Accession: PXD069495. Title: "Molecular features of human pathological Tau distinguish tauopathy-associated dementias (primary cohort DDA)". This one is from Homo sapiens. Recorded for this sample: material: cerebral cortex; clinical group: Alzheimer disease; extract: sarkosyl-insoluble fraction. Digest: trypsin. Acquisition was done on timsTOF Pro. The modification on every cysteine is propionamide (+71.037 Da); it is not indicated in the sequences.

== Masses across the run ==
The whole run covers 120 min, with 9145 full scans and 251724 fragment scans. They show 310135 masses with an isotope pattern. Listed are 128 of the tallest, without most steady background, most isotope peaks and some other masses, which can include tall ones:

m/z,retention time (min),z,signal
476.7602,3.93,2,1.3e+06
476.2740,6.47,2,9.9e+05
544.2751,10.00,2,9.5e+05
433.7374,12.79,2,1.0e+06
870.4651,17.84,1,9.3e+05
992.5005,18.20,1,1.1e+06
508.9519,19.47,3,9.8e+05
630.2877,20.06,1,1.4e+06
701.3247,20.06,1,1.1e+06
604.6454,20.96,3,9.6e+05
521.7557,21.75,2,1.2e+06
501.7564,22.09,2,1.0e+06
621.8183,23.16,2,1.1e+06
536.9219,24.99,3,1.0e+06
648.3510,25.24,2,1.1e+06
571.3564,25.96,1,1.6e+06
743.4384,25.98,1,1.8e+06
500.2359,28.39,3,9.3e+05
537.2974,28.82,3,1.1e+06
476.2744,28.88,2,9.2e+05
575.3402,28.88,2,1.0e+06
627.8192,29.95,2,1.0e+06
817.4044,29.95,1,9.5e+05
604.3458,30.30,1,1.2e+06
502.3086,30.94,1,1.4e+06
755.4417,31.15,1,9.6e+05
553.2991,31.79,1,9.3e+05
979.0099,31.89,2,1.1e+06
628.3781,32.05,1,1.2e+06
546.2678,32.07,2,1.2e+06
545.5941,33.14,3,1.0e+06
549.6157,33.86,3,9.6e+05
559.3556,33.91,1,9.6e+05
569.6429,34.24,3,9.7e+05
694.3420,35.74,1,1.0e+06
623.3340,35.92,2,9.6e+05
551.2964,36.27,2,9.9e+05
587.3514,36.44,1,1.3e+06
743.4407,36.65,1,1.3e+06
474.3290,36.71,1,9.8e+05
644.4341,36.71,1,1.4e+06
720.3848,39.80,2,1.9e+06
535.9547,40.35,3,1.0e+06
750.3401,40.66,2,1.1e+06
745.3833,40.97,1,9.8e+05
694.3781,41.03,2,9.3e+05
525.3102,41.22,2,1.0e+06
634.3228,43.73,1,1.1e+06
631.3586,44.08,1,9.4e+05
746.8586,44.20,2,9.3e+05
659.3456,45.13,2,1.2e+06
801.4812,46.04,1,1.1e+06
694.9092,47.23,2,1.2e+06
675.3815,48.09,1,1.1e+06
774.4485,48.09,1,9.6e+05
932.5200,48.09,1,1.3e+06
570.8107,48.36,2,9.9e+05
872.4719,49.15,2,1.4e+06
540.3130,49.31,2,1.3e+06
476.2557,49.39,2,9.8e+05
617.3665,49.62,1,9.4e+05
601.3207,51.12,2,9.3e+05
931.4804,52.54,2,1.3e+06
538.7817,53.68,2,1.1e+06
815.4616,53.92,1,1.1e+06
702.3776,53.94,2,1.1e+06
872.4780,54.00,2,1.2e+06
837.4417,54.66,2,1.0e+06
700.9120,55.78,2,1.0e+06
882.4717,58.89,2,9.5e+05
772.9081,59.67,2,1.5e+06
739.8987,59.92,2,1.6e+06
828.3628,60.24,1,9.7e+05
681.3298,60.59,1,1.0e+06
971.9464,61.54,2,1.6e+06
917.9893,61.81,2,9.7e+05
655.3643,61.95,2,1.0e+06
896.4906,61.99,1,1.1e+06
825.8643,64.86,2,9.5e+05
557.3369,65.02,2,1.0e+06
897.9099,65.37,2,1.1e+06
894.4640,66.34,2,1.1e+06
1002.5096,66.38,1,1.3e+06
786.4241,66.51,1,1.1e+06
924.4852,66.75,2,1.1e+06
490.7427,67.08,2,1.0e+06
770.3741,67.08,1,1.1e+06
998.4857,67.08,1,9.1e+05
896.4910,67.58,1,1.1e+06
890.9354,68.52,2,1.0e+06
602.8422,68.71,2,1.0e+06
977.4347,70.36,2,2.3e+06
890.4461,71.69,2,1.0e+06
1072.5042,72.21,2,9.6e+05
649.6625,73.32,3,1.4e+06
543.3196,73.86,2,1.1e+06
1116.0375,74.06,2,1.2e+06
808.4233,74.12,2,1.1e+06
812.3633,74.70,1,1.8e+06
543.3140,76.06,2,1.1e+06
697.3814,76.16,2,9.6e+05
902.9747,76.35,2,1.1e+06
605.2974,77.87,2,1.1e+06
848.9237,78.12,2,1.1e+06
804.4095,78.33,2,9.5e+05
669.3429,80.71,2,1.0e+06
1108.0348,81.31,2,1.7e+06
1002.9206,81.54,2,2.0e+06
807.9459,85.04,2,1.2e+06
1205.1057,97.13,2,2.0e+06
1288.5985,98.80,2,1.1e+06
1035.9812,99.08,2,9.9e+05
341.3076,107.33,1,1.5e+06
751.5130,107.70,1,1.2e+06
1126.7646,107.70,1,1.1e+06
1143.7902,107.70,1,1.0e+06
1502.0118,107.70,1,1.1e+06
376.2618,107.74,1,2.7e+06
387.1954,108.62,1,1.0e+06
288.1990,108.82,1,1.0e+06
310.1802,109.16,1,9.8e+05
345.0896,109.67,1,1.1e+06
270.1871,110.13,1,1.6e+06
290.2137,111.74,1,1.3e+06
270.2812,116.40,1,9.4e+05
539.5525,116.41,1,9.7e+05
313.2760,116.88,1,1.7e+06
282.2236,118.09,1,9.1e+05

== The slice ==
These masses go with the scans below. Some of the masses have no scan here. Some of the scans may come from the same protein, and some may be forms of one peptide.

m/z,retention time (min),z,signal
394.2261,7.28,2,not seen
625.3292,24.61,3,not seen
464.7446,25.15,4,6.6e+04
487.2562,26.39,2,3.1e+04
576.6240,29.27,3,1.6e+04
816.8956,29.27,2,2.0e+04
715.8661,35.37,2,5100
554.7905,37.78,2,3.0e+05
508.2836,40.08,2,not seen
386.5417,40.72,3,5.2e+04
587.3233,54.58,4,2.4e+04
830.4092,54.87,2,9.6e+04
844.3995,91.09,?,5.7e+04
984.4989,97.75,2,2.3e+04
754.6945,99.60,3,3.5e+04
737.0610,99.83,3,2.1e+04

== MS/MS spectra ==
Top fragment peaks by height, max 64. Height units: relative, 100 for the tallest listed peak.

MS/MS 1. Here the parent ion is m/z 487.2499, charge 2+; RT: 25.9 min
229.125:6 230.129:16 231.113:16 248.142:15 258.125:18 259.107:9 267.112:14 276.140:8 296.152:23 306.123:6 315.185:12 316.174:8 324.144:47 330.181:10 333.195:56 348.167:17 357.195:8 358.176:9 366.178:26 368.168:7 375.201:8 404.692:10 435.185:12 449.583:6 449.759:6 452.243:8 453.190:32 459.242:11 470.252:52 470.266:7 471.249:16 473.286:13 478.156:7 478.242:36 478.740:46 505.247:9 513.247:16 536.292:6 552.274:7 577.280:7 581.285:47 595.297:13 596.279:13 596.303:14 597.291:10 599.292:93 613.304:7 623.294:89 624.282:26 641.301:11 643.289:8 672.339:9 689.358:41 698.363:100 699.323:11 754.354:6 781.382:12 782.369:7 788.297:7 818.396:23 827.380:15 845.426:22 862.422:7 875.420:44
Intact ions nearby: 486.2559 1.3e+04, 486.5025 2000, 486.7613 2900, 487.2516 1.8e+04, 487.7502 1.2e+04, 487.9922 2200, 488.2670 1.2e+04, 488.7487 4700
Assignments: 333.195 y2+ +WK; 470.252 y3+ +H; 599.292 y4+ +E; 698.363 y5+ +V; 845.426 y6+ +F; 375.201 b3+ +QFV; 641.301 b5+ +EH; 827.380 b6+ +W; 581.285 y4-H2O+; 258.125 b2-H2O+; 259.107 b2-NH3+; 357.195 b3-H2O+; 358.176 b3-NH3+; 623.294 b5-H2O+; 624.282 b5-NH3+; 248.142 a2+; 613.304 a5+; 478.242 p-H2O++; 478.740 p-NH3++; 296.152 int. HW-CO; 324.144 int. HW; 348.167 int. VEH-H2O; 366.178 int. VEH; 453.190 int. EHW; 513.247 int. FVEH
Putative peptide: QFVEHWK (99%)

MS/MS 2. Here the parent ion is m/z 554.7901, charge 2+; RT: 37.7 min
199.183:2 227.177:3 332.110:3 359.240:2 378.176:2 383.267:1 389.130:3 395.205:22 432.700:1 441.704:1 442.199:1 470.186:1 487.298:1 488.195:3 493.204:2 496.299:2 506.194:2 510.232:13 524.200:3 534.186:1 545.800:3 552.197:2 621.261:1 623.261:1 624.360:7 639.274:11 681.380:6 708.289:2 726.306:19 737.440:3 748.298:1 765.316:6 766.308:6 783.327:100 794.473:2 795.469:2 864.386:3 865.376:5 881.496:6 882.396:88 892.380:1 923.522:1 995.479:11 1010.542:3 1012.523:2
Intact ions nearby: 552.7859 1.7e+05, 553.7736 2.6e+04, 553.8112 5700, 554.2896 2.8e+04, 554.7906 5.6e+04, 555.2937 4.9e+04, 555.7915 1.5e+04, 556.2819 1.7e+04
Assignments: 395.205 y3+ +YGR; 510.232 y4+ +D; 639.274 y5+ +E; 726.306 y6+ +S; 783.327 y7+ +G; 882.396 y8+ +V; 441.704 y8++; 995.479 y9+ +L; 227.177 b2+ +LL; 383.267 b4+ +VG; 378.176 y3-NH3+; 493.204 y4-NH3+; 621.261 y5-H2O+; 708.289 y6-H2O+; 765.316 y7-H2O+; 766.308 y7-NH3+; 864.386 y8-H2O+; 865.376 y8-NH3+; 432.700 y8-H2O++; 199.183 a2+; 332.110 int. SED; 389.130 int. GSED
Putative peptide: LLVGSEDYGR (99%)

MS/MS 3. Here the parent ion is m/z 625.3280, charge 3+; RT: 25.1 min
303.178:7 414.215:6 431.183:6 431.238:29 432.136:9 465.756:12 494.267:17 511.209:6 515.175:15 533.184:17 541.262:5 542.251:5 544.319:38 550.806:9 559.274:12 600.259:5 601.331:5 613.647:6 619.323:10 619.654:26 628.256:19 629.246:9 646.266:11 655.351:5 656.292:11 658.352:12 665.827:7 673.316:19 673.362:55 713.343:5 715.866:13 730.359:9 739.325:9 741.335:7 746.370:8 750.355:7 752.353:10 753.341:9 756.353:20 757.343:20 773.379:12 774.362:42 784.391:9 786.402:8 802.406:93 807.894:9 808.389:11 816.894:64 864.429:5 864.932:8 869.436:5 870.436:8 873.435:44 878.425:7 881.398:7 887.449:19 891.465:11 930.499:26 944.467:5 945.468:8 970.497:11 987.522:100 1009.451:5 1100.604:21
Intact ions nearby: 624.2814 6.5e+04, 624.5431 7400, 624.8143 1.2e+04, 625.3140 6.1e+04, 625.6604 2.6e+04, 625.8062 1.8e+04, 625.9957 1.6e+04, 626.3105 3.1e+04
Assignments: 303.178 y2+ +QR; 431.238 y3+ +Q; 544.319 y4+ +I; 673.362 y5+ +E; 802.406 y6+ +E; 930.499 y7+ +K; 465.756 y7++; 987.522 y8+ +G; 494.267 y8++; 1100.604 y9+ +I; 550.806 y9++; 601.331 y10++ +T; 658.352 y11++ +N; 715.866 y12++ +D; 773.379 y13++ +D; 816.894 y14++ +S; 873.435 y15++ +L; 559.274 b5+; 673.316 b6+ +N; 774.362 b7+ +T; 887.449 b8+ +I; 944.467 b9+ +G; 665.827 b12++ +KEE; 786.402 b14++ +IQ; 655.351 y5-H2O+; 784.391 y6-H2O+; 970.497 y8-NH3+; 807.894 y14-H2O++; 808.389 y14-NH3++; 864.429 y15-H2O++; 541.262 b5-H2O+; 542.251 b5-NH3+; 656.292 b6-NH3+; 756.353 b7-H2O+; 757.343 b7-NH3+; 869.436 b8-H2O+; 746.370 a7+; 619.323 p-H2O+++; 619.654 p-NH3+++; 432.136 int. SDDN; 864.932 y15-H2O++ isotope
Putative peptide: KLSDDNTIGKEEIQQR (99%)

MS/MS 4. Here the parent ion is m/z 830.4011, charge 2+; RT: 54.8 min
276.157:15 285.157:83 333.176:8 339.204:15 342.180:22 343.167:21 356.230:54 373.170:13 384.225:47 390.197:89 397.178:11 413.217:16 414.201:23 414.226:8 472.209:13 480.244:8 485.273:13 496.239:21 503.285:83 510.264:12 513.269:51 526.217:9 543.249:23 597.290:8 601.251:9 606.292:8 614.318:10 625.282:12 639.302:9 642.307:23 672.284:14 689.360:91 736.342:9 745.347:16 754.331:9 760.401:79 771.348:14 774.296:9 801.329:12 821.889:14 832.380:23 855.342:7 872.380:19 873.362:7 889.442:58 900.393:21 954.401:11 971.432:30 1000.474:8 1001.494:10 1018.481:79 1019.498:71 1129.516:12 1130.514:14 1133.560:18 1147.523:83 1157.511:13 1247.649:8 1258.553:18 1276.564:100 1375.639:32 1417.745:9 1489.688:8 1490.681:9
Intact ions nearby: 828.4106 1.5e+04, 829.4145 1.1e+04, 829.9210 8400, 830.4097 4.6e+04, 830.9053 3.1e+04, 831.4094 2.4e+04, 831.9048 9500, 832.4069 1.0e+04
Assignments: 276.157 y2+ +EK; 390.197 y3+ +N; 503.285 y4+ +I; 689.360 y5+ +W; 760.401 y6+ +A; 889.442 y7+ +E; 1018.481 y8+ +E; 1147.523 y9+ +E; 1276.564 y10+ +E; 1375.639 y11+ +V; 1489.688 y12+ +N; 745.347 y12++; 285.157 b3+ +VAN; 384.225 b4+ +V; 513.269 b5+ +E; 642.307 b6+ +E; 771.348 b7+ +E; 900.393 b8+ +E; 971.432 b9+ +A; 1157.511 b10+ +W; 373.170 y3-NH3+; 485.273 y4-H2O+; 1000.474 y8-H2O+; 1129.516 y9-H2O+; 1130.514 y9-NH3+; 1258.553 y10-H2O+; 736.342 y12-H2O++; 496.239 b5-NH3+; 625.282 b6-NH3+; 754.331 b7-NH3+; 954.401 b9-NH3+; 356.230 a4+; 614.318 a6+; 821.889 p-NH3++; 414.201 int. ANVE; 1490.681 y12+ isotope
Putative peptide: VANVEEEEAWINEK (99%)

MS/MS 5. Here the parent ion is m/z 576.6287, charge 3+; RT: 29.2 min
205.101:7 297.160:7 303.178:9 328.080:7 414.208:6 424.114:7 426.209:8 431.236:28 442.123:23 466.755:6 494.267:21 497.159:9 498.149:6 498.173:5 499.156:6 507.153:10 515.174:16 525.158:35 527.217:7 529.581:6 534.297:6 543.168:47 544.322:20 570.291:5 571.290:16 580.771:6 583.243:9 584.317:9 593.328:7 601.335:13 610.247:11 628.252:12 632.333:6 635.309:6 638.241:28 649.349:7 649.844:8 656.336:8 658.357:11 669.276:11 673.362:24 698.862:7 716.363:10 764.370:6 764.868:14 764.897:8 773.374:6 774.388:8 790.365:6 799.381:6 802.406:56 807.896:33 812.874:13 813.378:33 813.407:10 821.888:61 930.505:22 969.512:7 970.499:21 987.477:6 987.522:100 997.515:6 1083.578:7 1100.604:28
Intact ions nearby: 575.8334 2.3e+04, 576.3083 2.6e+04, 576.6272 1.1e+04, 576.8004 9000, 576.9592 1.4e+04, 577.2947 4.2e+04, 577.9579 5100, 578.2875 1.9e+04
Assignments: 303.178 y2+ +QR; 431.236 y3+ +Q; 544.322 y4+ +I; 673.362 y5+ +E; 802.406 y6+ +E; 930.505 y7+ +K; 987.522 y8+ +G; 494.267 y8++; 1100.604 y9+ +I; 601.335 y10++ +T; 658.357 y11++ +N; 773.374 y13++ +DD; 807.896 y14++ +S(-18.01); 527.217 b5+; 628.252 b6+ +T; 414.208 y3-NH3+; 656.336 y5-NH3+; 969.512 y8-H2O+; 970.499 y8-NH3+; 1083.578 y9-NH3+; 649.349 y11-H2O++; 649.844 y11-NH3++; 764.370 y13-H2O++; 764.868 y13-NH3++; 799.381 y14-NH3++; 610.247 b6-H2O+
Putative peptide: LS(-18.01)DDNTIGKEEIQQR (30%) / LSD(-18.01)DNTIGKEEIQQR (30%) / LSDD(-18.01)NTIGKEEIQQR (25%) / other (15%)
The peaks do not settle the modification site.

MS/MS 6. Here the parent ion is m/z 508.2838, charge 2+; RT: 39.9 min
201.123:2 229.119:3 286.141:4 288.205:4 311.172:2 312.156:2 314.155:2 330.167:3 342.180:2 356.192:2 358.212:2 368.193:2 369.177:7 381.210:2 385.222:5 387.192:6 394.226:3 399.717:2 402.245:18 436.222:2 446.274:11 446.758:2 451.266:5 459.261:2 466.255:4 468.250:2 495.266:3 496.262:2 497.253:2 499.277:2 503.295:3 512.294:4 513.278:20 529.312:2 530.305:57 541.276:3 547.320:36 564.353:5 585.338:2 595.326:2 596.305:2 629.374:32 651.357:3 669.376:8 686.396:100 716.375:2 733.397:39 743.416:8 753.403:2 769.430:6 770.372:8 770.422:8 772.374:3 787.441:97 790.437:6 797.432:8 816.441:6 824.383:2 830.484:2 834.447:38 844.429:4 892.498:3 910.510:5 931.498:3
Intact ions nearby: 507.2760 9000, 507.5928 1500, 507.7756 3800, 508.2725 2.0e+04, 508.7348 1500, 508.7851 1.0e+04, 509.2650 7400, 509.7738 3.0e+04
Assignments: 288.205 y2+ +LR; 402.245 y3+ +N; 530.305 y4+ +Q; 629.374 y5+ +V; 686.396 y6+ +G; 787.441 y7+ +T; 394.226 y7++; 229.119 b2+ +DL; 330.167 b3+ +T; 387.192 b4+ +G; 385.222 y3-NH3+; 512.294 y4-H2O+; 513.278 y4-NH3+; 669.376 y6-NH3+; 769.430 y7-H2O+; 770.422 y7-NH3+; 312.156 b3-H2O+; 369.177 b4-H2O+; 468.250 b5-H2O+; 596.305 b6-H2O+; 201.123 a2+; 499.277 p-H2O++; 342.180 int. VQN; 356.192 int. QNL
Putative peptide: DLTGVQNLR (99%)

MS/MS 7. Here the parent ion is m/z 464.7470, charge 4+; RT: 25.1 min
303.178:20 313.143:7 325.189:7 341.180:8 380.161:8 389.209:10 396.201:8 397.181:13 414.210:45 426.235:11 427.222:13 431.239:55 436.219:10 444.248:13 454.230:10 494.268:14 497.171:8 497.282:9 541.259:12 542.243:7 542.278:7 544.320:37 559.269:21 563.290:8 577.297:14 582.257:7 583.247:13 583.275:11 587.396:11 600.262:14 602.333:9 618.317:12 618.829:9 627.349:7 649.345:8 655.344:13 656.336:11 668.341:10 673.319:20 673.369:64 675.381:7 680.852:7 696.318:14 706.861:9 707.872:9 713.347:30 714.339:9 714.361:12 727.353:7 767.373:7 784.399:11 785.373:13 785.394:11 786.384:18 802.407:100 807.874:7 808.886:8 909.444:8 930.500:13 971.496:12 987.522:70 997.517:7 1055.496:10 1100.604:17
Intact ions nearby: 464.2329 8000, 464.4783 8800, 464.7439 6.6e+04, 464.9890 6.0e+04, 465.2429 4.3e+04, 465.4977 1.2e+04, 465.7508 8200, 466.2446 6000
Compared with scan 3, this peptide measures about 18.00 Da lighter. Shared peaks include scan 3's y3+, y4+, y5+, y6+, y7+, y8+, y8++ and y9+. Moved by the same mass, divided by the ion's charge: scan 3's y11++ to 649.345, y12++ to 706.861, y14++ to 807.874.
Assignments: 303.178 y2+ +QR; 431.239 y3+ +Q; 544.320 y4+ +I; 673.369 y5+ +E; 802.407 y6+ +E; 930.500 y7+ +K; 987.522 y8+ +G; 494.268 y8++; 1100.604 y9+ +I; 649.345 y11++ +NT(-18.01); 706.861 y12++ +D; 807.874 y14++ +SD; 444.248 b4+; 559.269 b5+ +D; 673.319 b6+ +N; 414.210 y3-NH3+; 655.344 y5-H2O+; 656.336 y5-NH3+; 784.399 y6-H2O+; 785.373 y6-NH3+; 426.235 b4-H2O+; 427.222 b4-NH3+; 541.259 b5-H2O+; 542.243 b5-NH3+; 909.444 b9-NH3+
Putative peptide: KLSDDNT(-18.01)IGKEEIQQR (90%)

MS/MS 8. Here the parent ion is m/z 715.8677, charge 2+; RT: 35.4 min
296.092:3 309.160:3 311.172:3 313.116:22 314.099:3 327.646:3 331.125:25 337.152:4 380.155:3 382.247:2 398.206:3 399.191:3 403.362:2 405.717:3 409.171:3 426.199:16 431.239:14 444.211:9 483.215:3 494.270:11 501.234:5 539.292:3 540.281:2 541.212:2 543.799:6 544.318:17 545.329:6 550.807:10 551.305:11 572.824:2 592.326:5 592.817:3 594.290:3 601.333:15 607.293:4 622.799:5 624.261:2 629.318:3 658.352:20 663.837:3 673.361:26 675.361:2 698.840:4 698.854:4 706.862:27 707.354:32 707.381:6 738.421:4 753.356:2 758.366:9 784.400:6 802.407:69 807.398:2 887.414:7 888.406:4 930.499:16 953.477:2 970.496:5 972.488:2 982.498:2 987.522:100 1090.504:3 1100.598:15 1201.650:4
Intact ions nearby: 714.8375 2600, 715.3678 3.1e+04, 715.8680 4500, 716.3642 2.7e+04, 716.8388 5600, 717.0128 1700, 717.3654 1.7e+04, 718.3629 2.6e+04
Relative to scan 3, this peptide measures about 443.24 Da lighter. The peaks in common include that scan's y6+, y7+, y8+, y8++, y9+, y9++, y10++ and y11++. Shifted by that mass: scan 3's b7+ to 331.125 (b3+ here), b8+ to 444.211 (b4+ here), b9+ to 501.234 (b5+ here).
Assignments: 431.239 y3+ +QQR; 544.318 y4+ +I; 673.361 y5+ +E; 802.407 y6+ +E; 930.499 y7+ +K; 987.522 y8+ +G; 494.270 y8++; 1100.598 y9+ +I; 550.807 y9++; 1201.650 y10+ +T; 601.333 y10++; 658.352 y11++ +N; 331.125 b3+ +DNT; 444.211 b4+ +I; 501.234 b5+ +G; 629.318 b6+ +K; 758.366 b7+ +E; 887.414 b8+ +E; 784.400 y6-H2O+; 970.496 y8-NH3+; 592.326 y10-H2O++; 592.817 y10-NH3++; 313.116 b3-H2O+; 314.099 b3-NH3+; 426.199 b4-H2O+; 483.215 b5-H2O+; 982.498 b9-H2O+; 706.862 p-H2O++; 707.354 p-NH3++; 551.305 y9++ isotope
Putative peptide: DNTIGKEEIQQR (99%)

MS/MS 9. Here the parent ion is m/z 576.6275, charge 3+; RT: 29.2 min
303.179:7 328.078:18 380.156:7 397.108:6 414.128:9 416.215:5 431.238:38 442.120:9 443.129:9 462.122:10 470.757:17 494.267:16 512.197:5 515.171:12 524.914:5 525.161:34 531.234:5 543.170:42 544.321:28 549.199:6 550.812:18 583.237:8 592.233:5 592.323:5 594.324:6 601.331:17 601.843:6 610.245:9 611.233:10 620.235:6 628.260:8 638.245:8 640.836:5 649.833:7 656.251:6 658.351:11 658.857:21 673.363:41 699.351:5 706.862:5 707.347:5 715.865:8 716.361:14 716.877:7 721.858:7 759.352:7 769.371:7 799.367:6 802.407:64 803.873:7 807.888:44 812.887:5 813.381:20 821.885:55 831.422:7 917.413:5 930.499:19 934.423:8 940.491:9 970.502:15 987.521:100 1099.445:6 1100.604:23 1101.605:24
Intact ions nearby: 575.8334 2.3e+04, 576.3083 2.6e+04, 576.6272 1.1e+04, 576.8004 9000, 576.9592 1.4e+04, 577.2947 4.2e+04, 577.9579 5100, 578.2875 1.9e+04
Assignments: 303.179 y2+ +QR; 431.238 y3+ +Q; 544.321 y4+ +I; 673.363 y5+ +E; 802.407 y6+ +E; 930.499 y7+ +K; 987.521 y8+ +G; 494.267 y8++; 1100.604 y9+ +I; 550.812 y9++; 601.331 y10++ +T; 658.351 y11++ +N; 715.865 y12++ +D; 807.888 y14++ +S(-18.01)D; 628.260 b6+; 970.502 y8-NH3+; 592.323 y10-H2O++; 649.833 y11-NH3++; 706.862 y12-H2O++; 707.347 y12-NH3++; 799.367 y14-NH3++; 610.245 b6-H2O+; 611.233 b6-NH3+; 414.128 int. S(-18.01)DDN; 716.361 y12++ isotope; 1101.605 y9+ isotope
Putative peptide: LS(-18.01)DDNTIGKEEIQQR (30%) / LSDD(-18.01)NTIGKEEIQQR (30%) / LSD(-18.01)DNTIGKEEIQQR (25%)
The peaks do not settle the modification site.

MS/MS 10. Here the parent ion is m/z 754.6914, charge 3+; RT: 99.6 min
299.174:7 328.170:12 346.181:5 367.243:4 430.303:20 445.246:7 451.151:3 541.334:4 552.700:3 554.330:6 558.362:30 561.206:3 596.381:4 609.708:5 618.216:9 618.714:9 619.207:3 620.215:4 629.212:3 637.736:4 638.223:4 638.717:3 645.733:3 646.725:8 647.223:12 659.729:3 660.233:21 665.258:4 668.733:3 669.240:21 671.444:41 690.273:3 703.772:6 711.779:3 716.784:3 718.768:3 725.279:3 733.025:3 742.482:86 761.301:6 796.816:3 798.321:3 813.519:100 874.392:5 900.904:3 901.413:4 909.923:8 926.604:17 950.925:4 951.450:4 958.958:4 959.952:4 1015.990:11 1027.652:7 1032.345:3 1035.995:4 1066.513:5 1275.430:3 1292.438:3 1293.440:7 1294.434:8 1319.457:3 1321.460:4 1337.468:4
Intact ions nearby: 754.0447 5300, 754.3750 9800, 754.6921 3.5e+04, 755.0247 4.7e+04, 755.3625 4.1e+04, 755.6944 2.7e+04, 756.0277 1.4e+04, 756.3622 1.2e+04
Assignments: 430.303 y4+; 558.362 y5+ +Q; 671.444 y6+ +I; 742.482 y7+ +A; 813.519 y8+ +A; 926.604 y9+ +L; 1027.652 y10+ +T; 346.181 b3+ +MTL; 445.246 b4+ +V; 541.334 y5-NH3+; 900.904 y17-NH3++; 328.170 b3-H2O+; 299.174 int. IQG; 901.413 y17-NH3++ isotope
Putative peptide: MTLVASEDYGDTLAAIQGLLK, carrying an iron(III) ion in place of three protons (+52.911 Da) at an undetermined site (40%) / other (60%)

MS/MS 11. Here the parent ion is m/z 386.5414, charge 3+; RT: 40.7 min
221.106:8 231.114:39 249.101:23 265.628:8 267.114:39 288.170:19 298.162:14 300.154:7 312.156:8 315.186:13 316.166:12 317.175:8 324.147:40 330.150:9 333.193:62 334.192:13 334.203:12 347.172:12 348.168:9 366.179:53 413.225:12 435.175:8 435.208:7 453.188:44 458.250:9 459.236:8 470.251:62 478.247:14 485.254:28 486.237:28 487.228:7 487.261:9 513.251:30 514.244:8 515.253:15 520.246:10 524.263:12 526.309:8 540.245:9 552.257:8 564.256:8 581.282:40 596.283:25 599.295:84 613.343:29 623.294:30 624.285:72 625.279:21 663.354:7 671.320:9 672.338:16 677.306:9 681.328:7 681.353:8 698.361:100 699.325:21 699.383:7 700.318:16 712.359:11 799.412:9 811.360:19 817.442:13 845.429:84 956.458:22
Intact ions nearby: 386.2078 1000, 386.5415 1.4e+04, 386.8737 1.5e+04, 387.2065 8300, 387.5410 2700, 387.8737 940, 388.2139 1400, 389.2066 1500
Relative to scan 1, the neutral mass is about 184.12 Da heavier. The peaks in common include that scan's y2+, y3+, y4+, y5+ and y6+.
Assignments: 333.193 y2+ +WK; 470.251 y3+ +H; 599.295 y4+ +E; 300.154 y4++; 698.361 y5+ +V; 845.429 y6+ +F; 316.166 y2-NH3+; 581.282 y4-H2O+; 681.328 y5-NH3+; 956.458 y7-NH3+; 478.247 y7-H2O++; 347.172 int. AQF; 348.168 int. VEH-H2O; 366.179 int. VEH; 435.175 int. EHW-H2O; 453.188 int. EHW; 552.257 int. VEHW
Putative peptide: LAQFVEHWK (99%)

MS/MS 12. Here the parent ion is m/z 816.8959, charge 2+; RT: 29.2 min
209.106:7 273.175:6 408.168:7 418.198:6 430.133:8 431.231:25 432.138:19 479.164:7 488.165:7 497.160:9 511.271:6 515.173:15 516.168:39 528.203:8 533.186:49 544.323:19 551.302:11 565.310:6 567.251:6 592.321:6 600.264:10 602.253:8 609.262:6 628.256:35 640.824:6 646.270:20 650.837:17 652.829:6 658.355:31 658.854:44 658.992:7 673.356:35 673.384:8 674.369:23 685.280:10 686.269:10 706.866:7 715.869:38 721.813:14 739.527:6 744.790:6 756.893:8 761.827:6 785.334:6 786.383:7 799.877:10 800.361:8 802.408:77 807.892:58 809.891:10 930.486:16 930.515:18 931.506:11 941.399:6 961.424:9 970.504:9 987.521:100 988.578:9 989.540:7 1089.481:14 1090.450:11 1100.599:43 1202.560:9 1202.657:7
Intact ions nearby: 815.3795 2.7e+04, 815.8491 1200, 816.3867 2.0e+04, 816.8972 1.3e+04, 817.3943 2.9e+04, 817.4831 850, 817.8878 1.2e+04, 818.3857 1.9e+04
Against scan 8, this peptide measures about 202.06 Da heavier. The peaks in common include scan 8's y4+, y6+, y8+ and y11++. Moved by the same mass: that scan's b3+ to 533.186 (b5+ here), b4+ to 646.270 (b6+ here), b8+ to 1089.481 (b10+ here).
Assignments: 544.323 y4+; 802.408 y6+ +EE; 987.521 y8+ +GK; 658.355 y11++ +NTI; 715.869 y12++ +D; 432.138 b4+; 533.186 b5+ +T; 646.270 b6+ +I; 1089.481 b10+; 1202.560 b11+ +I; 970.504 y8-NH3+; 592.321 y10-H2O++; 706.866 y12-H2O++; 515.173 b5-H2O+; 628.256 b6-H2O+; 685.280 b7-H2O+; 686.269 b7-NH3+; 807.892 p-H2O++; 658.854 y11++ isotope
Putative peptide: SDDNTIGKEEIQQR (99%)

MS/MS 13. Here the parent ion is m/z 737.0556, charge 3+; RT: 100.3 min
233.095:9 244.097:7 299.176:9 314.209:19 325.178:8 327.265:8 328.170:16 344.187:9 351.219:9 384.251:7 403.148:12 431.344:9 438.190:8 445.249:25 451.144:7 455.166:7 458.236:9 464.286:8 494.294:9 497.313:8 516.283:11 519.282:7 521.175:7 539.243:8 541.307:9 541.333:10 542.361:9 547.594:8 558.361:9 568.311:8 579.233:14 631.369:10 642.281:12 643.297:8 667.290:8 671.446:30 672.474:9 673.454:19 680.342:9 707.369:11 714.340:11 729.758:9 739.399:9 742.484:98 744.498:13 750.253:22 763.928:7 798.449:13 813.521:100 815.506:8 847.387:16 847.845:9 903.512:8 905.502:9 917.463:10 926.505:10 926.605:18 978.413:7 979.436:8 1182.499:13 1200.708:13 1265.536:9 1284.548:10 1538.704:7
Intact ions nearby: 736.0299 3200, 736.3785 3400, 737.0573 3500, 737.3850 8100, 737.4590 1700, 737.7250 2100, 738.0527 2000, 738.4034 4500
Assignments: 558.361 y5+; 671.446 y6+ +I; 742.484 y7+ +A; 813.521 y8+ +A; 926.605 y9+ +L; 739.399 y14++; 233.095 b2+ +MT; 445.249 b4+ +LV; 516.283 b5+ +A; 847.387 b8+ +SED; 1182.499 b11+ +YGD; 1538.704 b15+; 541.333 y5-NH3+; 328.170 b3-H2O+; 1265.536 b12-H2O+; 314.209 int. TLV; 403.148 int. ASED; 451.144 int. DYGD
Putative peptide: MTLVASEDYGDTLAAIQGLLK (99%)

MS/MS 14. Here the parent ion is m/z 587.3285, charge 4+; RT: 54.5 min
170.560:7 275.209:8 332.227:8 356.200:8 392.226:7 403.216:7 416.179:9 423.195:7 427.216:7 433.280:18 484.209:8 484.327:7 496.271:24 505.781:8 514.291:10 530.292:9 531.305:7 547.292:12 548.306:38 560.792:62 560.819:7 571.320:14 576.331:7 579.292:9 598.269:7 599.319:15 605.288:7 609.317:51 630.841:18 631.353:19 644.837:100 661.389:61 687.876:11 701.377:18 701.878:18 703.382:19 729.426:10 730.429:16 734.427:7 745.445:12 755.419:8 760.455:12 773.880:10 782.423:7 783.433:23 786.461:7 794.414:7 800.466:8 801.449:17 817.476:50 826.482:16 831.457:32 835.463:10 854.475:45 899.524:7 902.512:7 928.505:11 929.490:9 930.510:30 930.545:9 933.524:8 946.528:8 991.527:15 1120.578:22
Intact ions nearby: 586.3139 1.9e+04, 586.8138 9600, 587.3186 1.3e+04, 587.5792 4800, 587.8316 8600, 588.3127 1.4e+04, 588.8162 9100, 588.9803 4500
Assignments: 275.209 y2+ +KK; 332.227 y3+ +G; 433.280 y4+ +T; 548.306 y5+ +D; 661.389 y6+ +L; 760.455 y7+ +V; 817.476 y8+ +G; 782.423 y15++; 599.319 b5+; 783.433 b7+ +LA; 392.226 b7++; 854.475 b8+ +A; 991.527 b9+ +H; 496.271 b9++; 1120.578 b10+ +E; 560.792 b10++; 609.317 b11++ +P; 644.837 b12++ +A; 701.377 b13++ +I; 530.292 y5-H2O+; 800.466 y8-NH3+; 928.505 y9-NH3+; 930.510 y18-NH3++; 571.320 a5+; 826.482 a8+; 701.878 b13++ isotope
Putative peptide: RLEAELAAHEPAIQGVLDTGKK (99%)

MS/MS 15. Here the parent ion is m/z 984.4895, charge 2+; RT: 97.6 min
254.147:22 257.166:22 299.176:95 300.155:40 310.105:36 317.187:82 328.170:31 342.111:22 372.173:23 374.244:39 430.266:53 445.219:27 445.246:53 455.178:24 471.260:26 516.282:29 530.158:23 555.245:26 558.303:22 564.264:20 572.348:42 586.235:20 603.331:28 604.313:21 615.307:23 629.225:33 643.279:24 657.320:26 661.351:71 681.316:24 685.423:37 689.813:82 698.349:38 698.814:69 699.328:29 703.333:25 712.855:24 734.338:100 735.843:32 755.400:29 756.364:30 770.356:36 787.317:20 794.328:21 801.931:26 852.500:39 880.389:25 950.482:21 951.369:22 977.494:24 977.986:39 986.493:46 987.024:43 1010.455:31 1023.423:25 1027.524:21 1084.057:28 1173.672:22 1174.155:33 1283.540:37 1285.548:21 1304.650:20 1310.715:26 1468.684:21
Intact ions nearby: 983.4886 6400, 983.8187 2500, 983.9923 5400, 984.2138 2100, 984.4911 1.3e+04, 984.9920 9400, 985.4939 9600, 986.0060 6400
Against scan 13, the neutral mass is about 241.18 Da lighter. The peaks in common include that scan's b4+ and b5+. Shifted by that mass: that scan's y5+ to 317.187 (y3+ here), y6+ to 430.266 (y4+ here), y8+ to 572.348 (y6+ here), y9+ to 685.423 (y7+ here).
Assignments: 317.187 y3+ +QGL; 430.266 y4+ +I; 572.348 y6+ +AA; 685.423 y7+ +L; 445.246 b4+; 516.282 b5+ +A; 1010.455 b9+; 1283.540 b12+ +GDT; 300.155 y3-NH3+; 328.170 b3-H2O+
Putative peptide: MTLVASEDYGDTLAAIQGL (90%)

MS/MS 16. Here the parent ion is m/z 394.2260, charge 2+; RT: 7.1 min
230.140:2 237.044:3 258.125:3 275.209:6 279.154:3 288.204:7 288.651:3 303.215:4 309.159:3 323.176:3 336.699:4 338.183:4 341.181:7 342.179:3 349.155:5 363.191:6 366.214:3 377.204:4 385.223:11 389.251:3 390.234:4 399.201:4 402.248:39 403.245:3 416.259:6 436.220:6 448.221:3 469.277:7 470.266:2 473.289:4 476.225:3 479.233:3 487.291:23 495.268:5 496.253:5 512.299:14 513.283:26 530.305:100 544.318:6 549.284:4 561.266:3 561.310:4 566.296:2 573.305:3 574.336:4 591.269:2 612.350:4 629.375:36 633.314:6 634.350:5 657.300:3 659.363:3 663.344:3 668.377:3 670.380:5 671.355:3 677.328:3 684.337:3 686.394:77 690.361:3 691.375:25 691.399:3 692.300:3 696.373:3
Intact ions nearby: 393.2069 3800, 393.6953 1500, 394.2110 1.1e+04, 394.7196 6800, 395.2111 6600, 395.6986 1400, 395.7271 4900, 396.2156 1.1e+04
Compared with scan 6, the neutral mass is about 228.12 Da lighter. Recurring here: that scan's y2+, y3+, y4+, y5+ and y6+.
Assignments: 288.204 y2+ +LR; 402.248 y3+ +N; 530.305 y4+ +Q; 629.375 y5+ +V; 686.394 y6+ +G; 512.299 y4-H2O+; 513.283 y4-NH3+; 612.350 y5-NH3+; 385.223 p-H2O++; 342.179 int. VQN; 399.201 int. GVQN
Putative peptide: TGVQNLR (99%)

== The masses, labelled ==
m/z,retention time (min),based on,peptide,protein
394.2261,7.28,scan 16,TGVQNLR,SPTAN1
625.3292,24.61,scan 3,KLSDDNTIGKEEIQQR,SPTAN1
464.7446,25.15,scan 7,KLSDDNT(-18.01)IGKEEIQQR,SPTAN1
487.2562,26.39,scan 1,QFVEHWK,SPTAN1
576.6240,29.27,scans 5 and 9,LS(-18.01)DDNTIGKEEIQQR (site uncertain),SPTAN1
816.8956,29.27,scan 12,SDDNTIGKEEIQQR,SPTAN1
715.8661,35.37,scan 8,DNTIGKEEIQQR,SPTAN1
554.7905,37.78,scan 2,LLVGSEDYGR,SPTAN1
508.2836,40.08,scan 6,DLTGVQNLR,SPTAN1
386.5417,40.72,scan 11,LAQFVEHWK,SPTAN1
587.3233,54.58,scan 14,RLEAELAAHEPAIQGVLDTGKK,SPTAN1
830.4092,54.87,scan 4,VANVEEEEAWINEK,SPTAN1
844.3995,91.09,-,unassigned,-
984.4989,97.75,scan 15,MTLVASEDYGDTLAAIQGL,SPTAN1
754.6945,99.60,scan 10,MTLVASEDYGDTLAAIQGLLK + an iron(III) ion in place of three protons (+52.911 Da) (site open) (only a guess),"SPTAN1, if the peptide is right"
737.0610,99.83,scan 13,MTLVASEDYGDTLAAIQGLLK,SPTAN1

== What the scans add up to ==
- Scans 1, 2, 3, 4, 5, 6, 7, 8, 9, 11, 12, 13, 14, 15 and 16: 13 peptides of Spectrin alpha chain, non-erythrocytic 1 (SPTAN1, Q13813). These scans cover residues 1785-1803, 1808-1853 and 1876-1910 of its 2472 residues. Scan 10 may belong here too.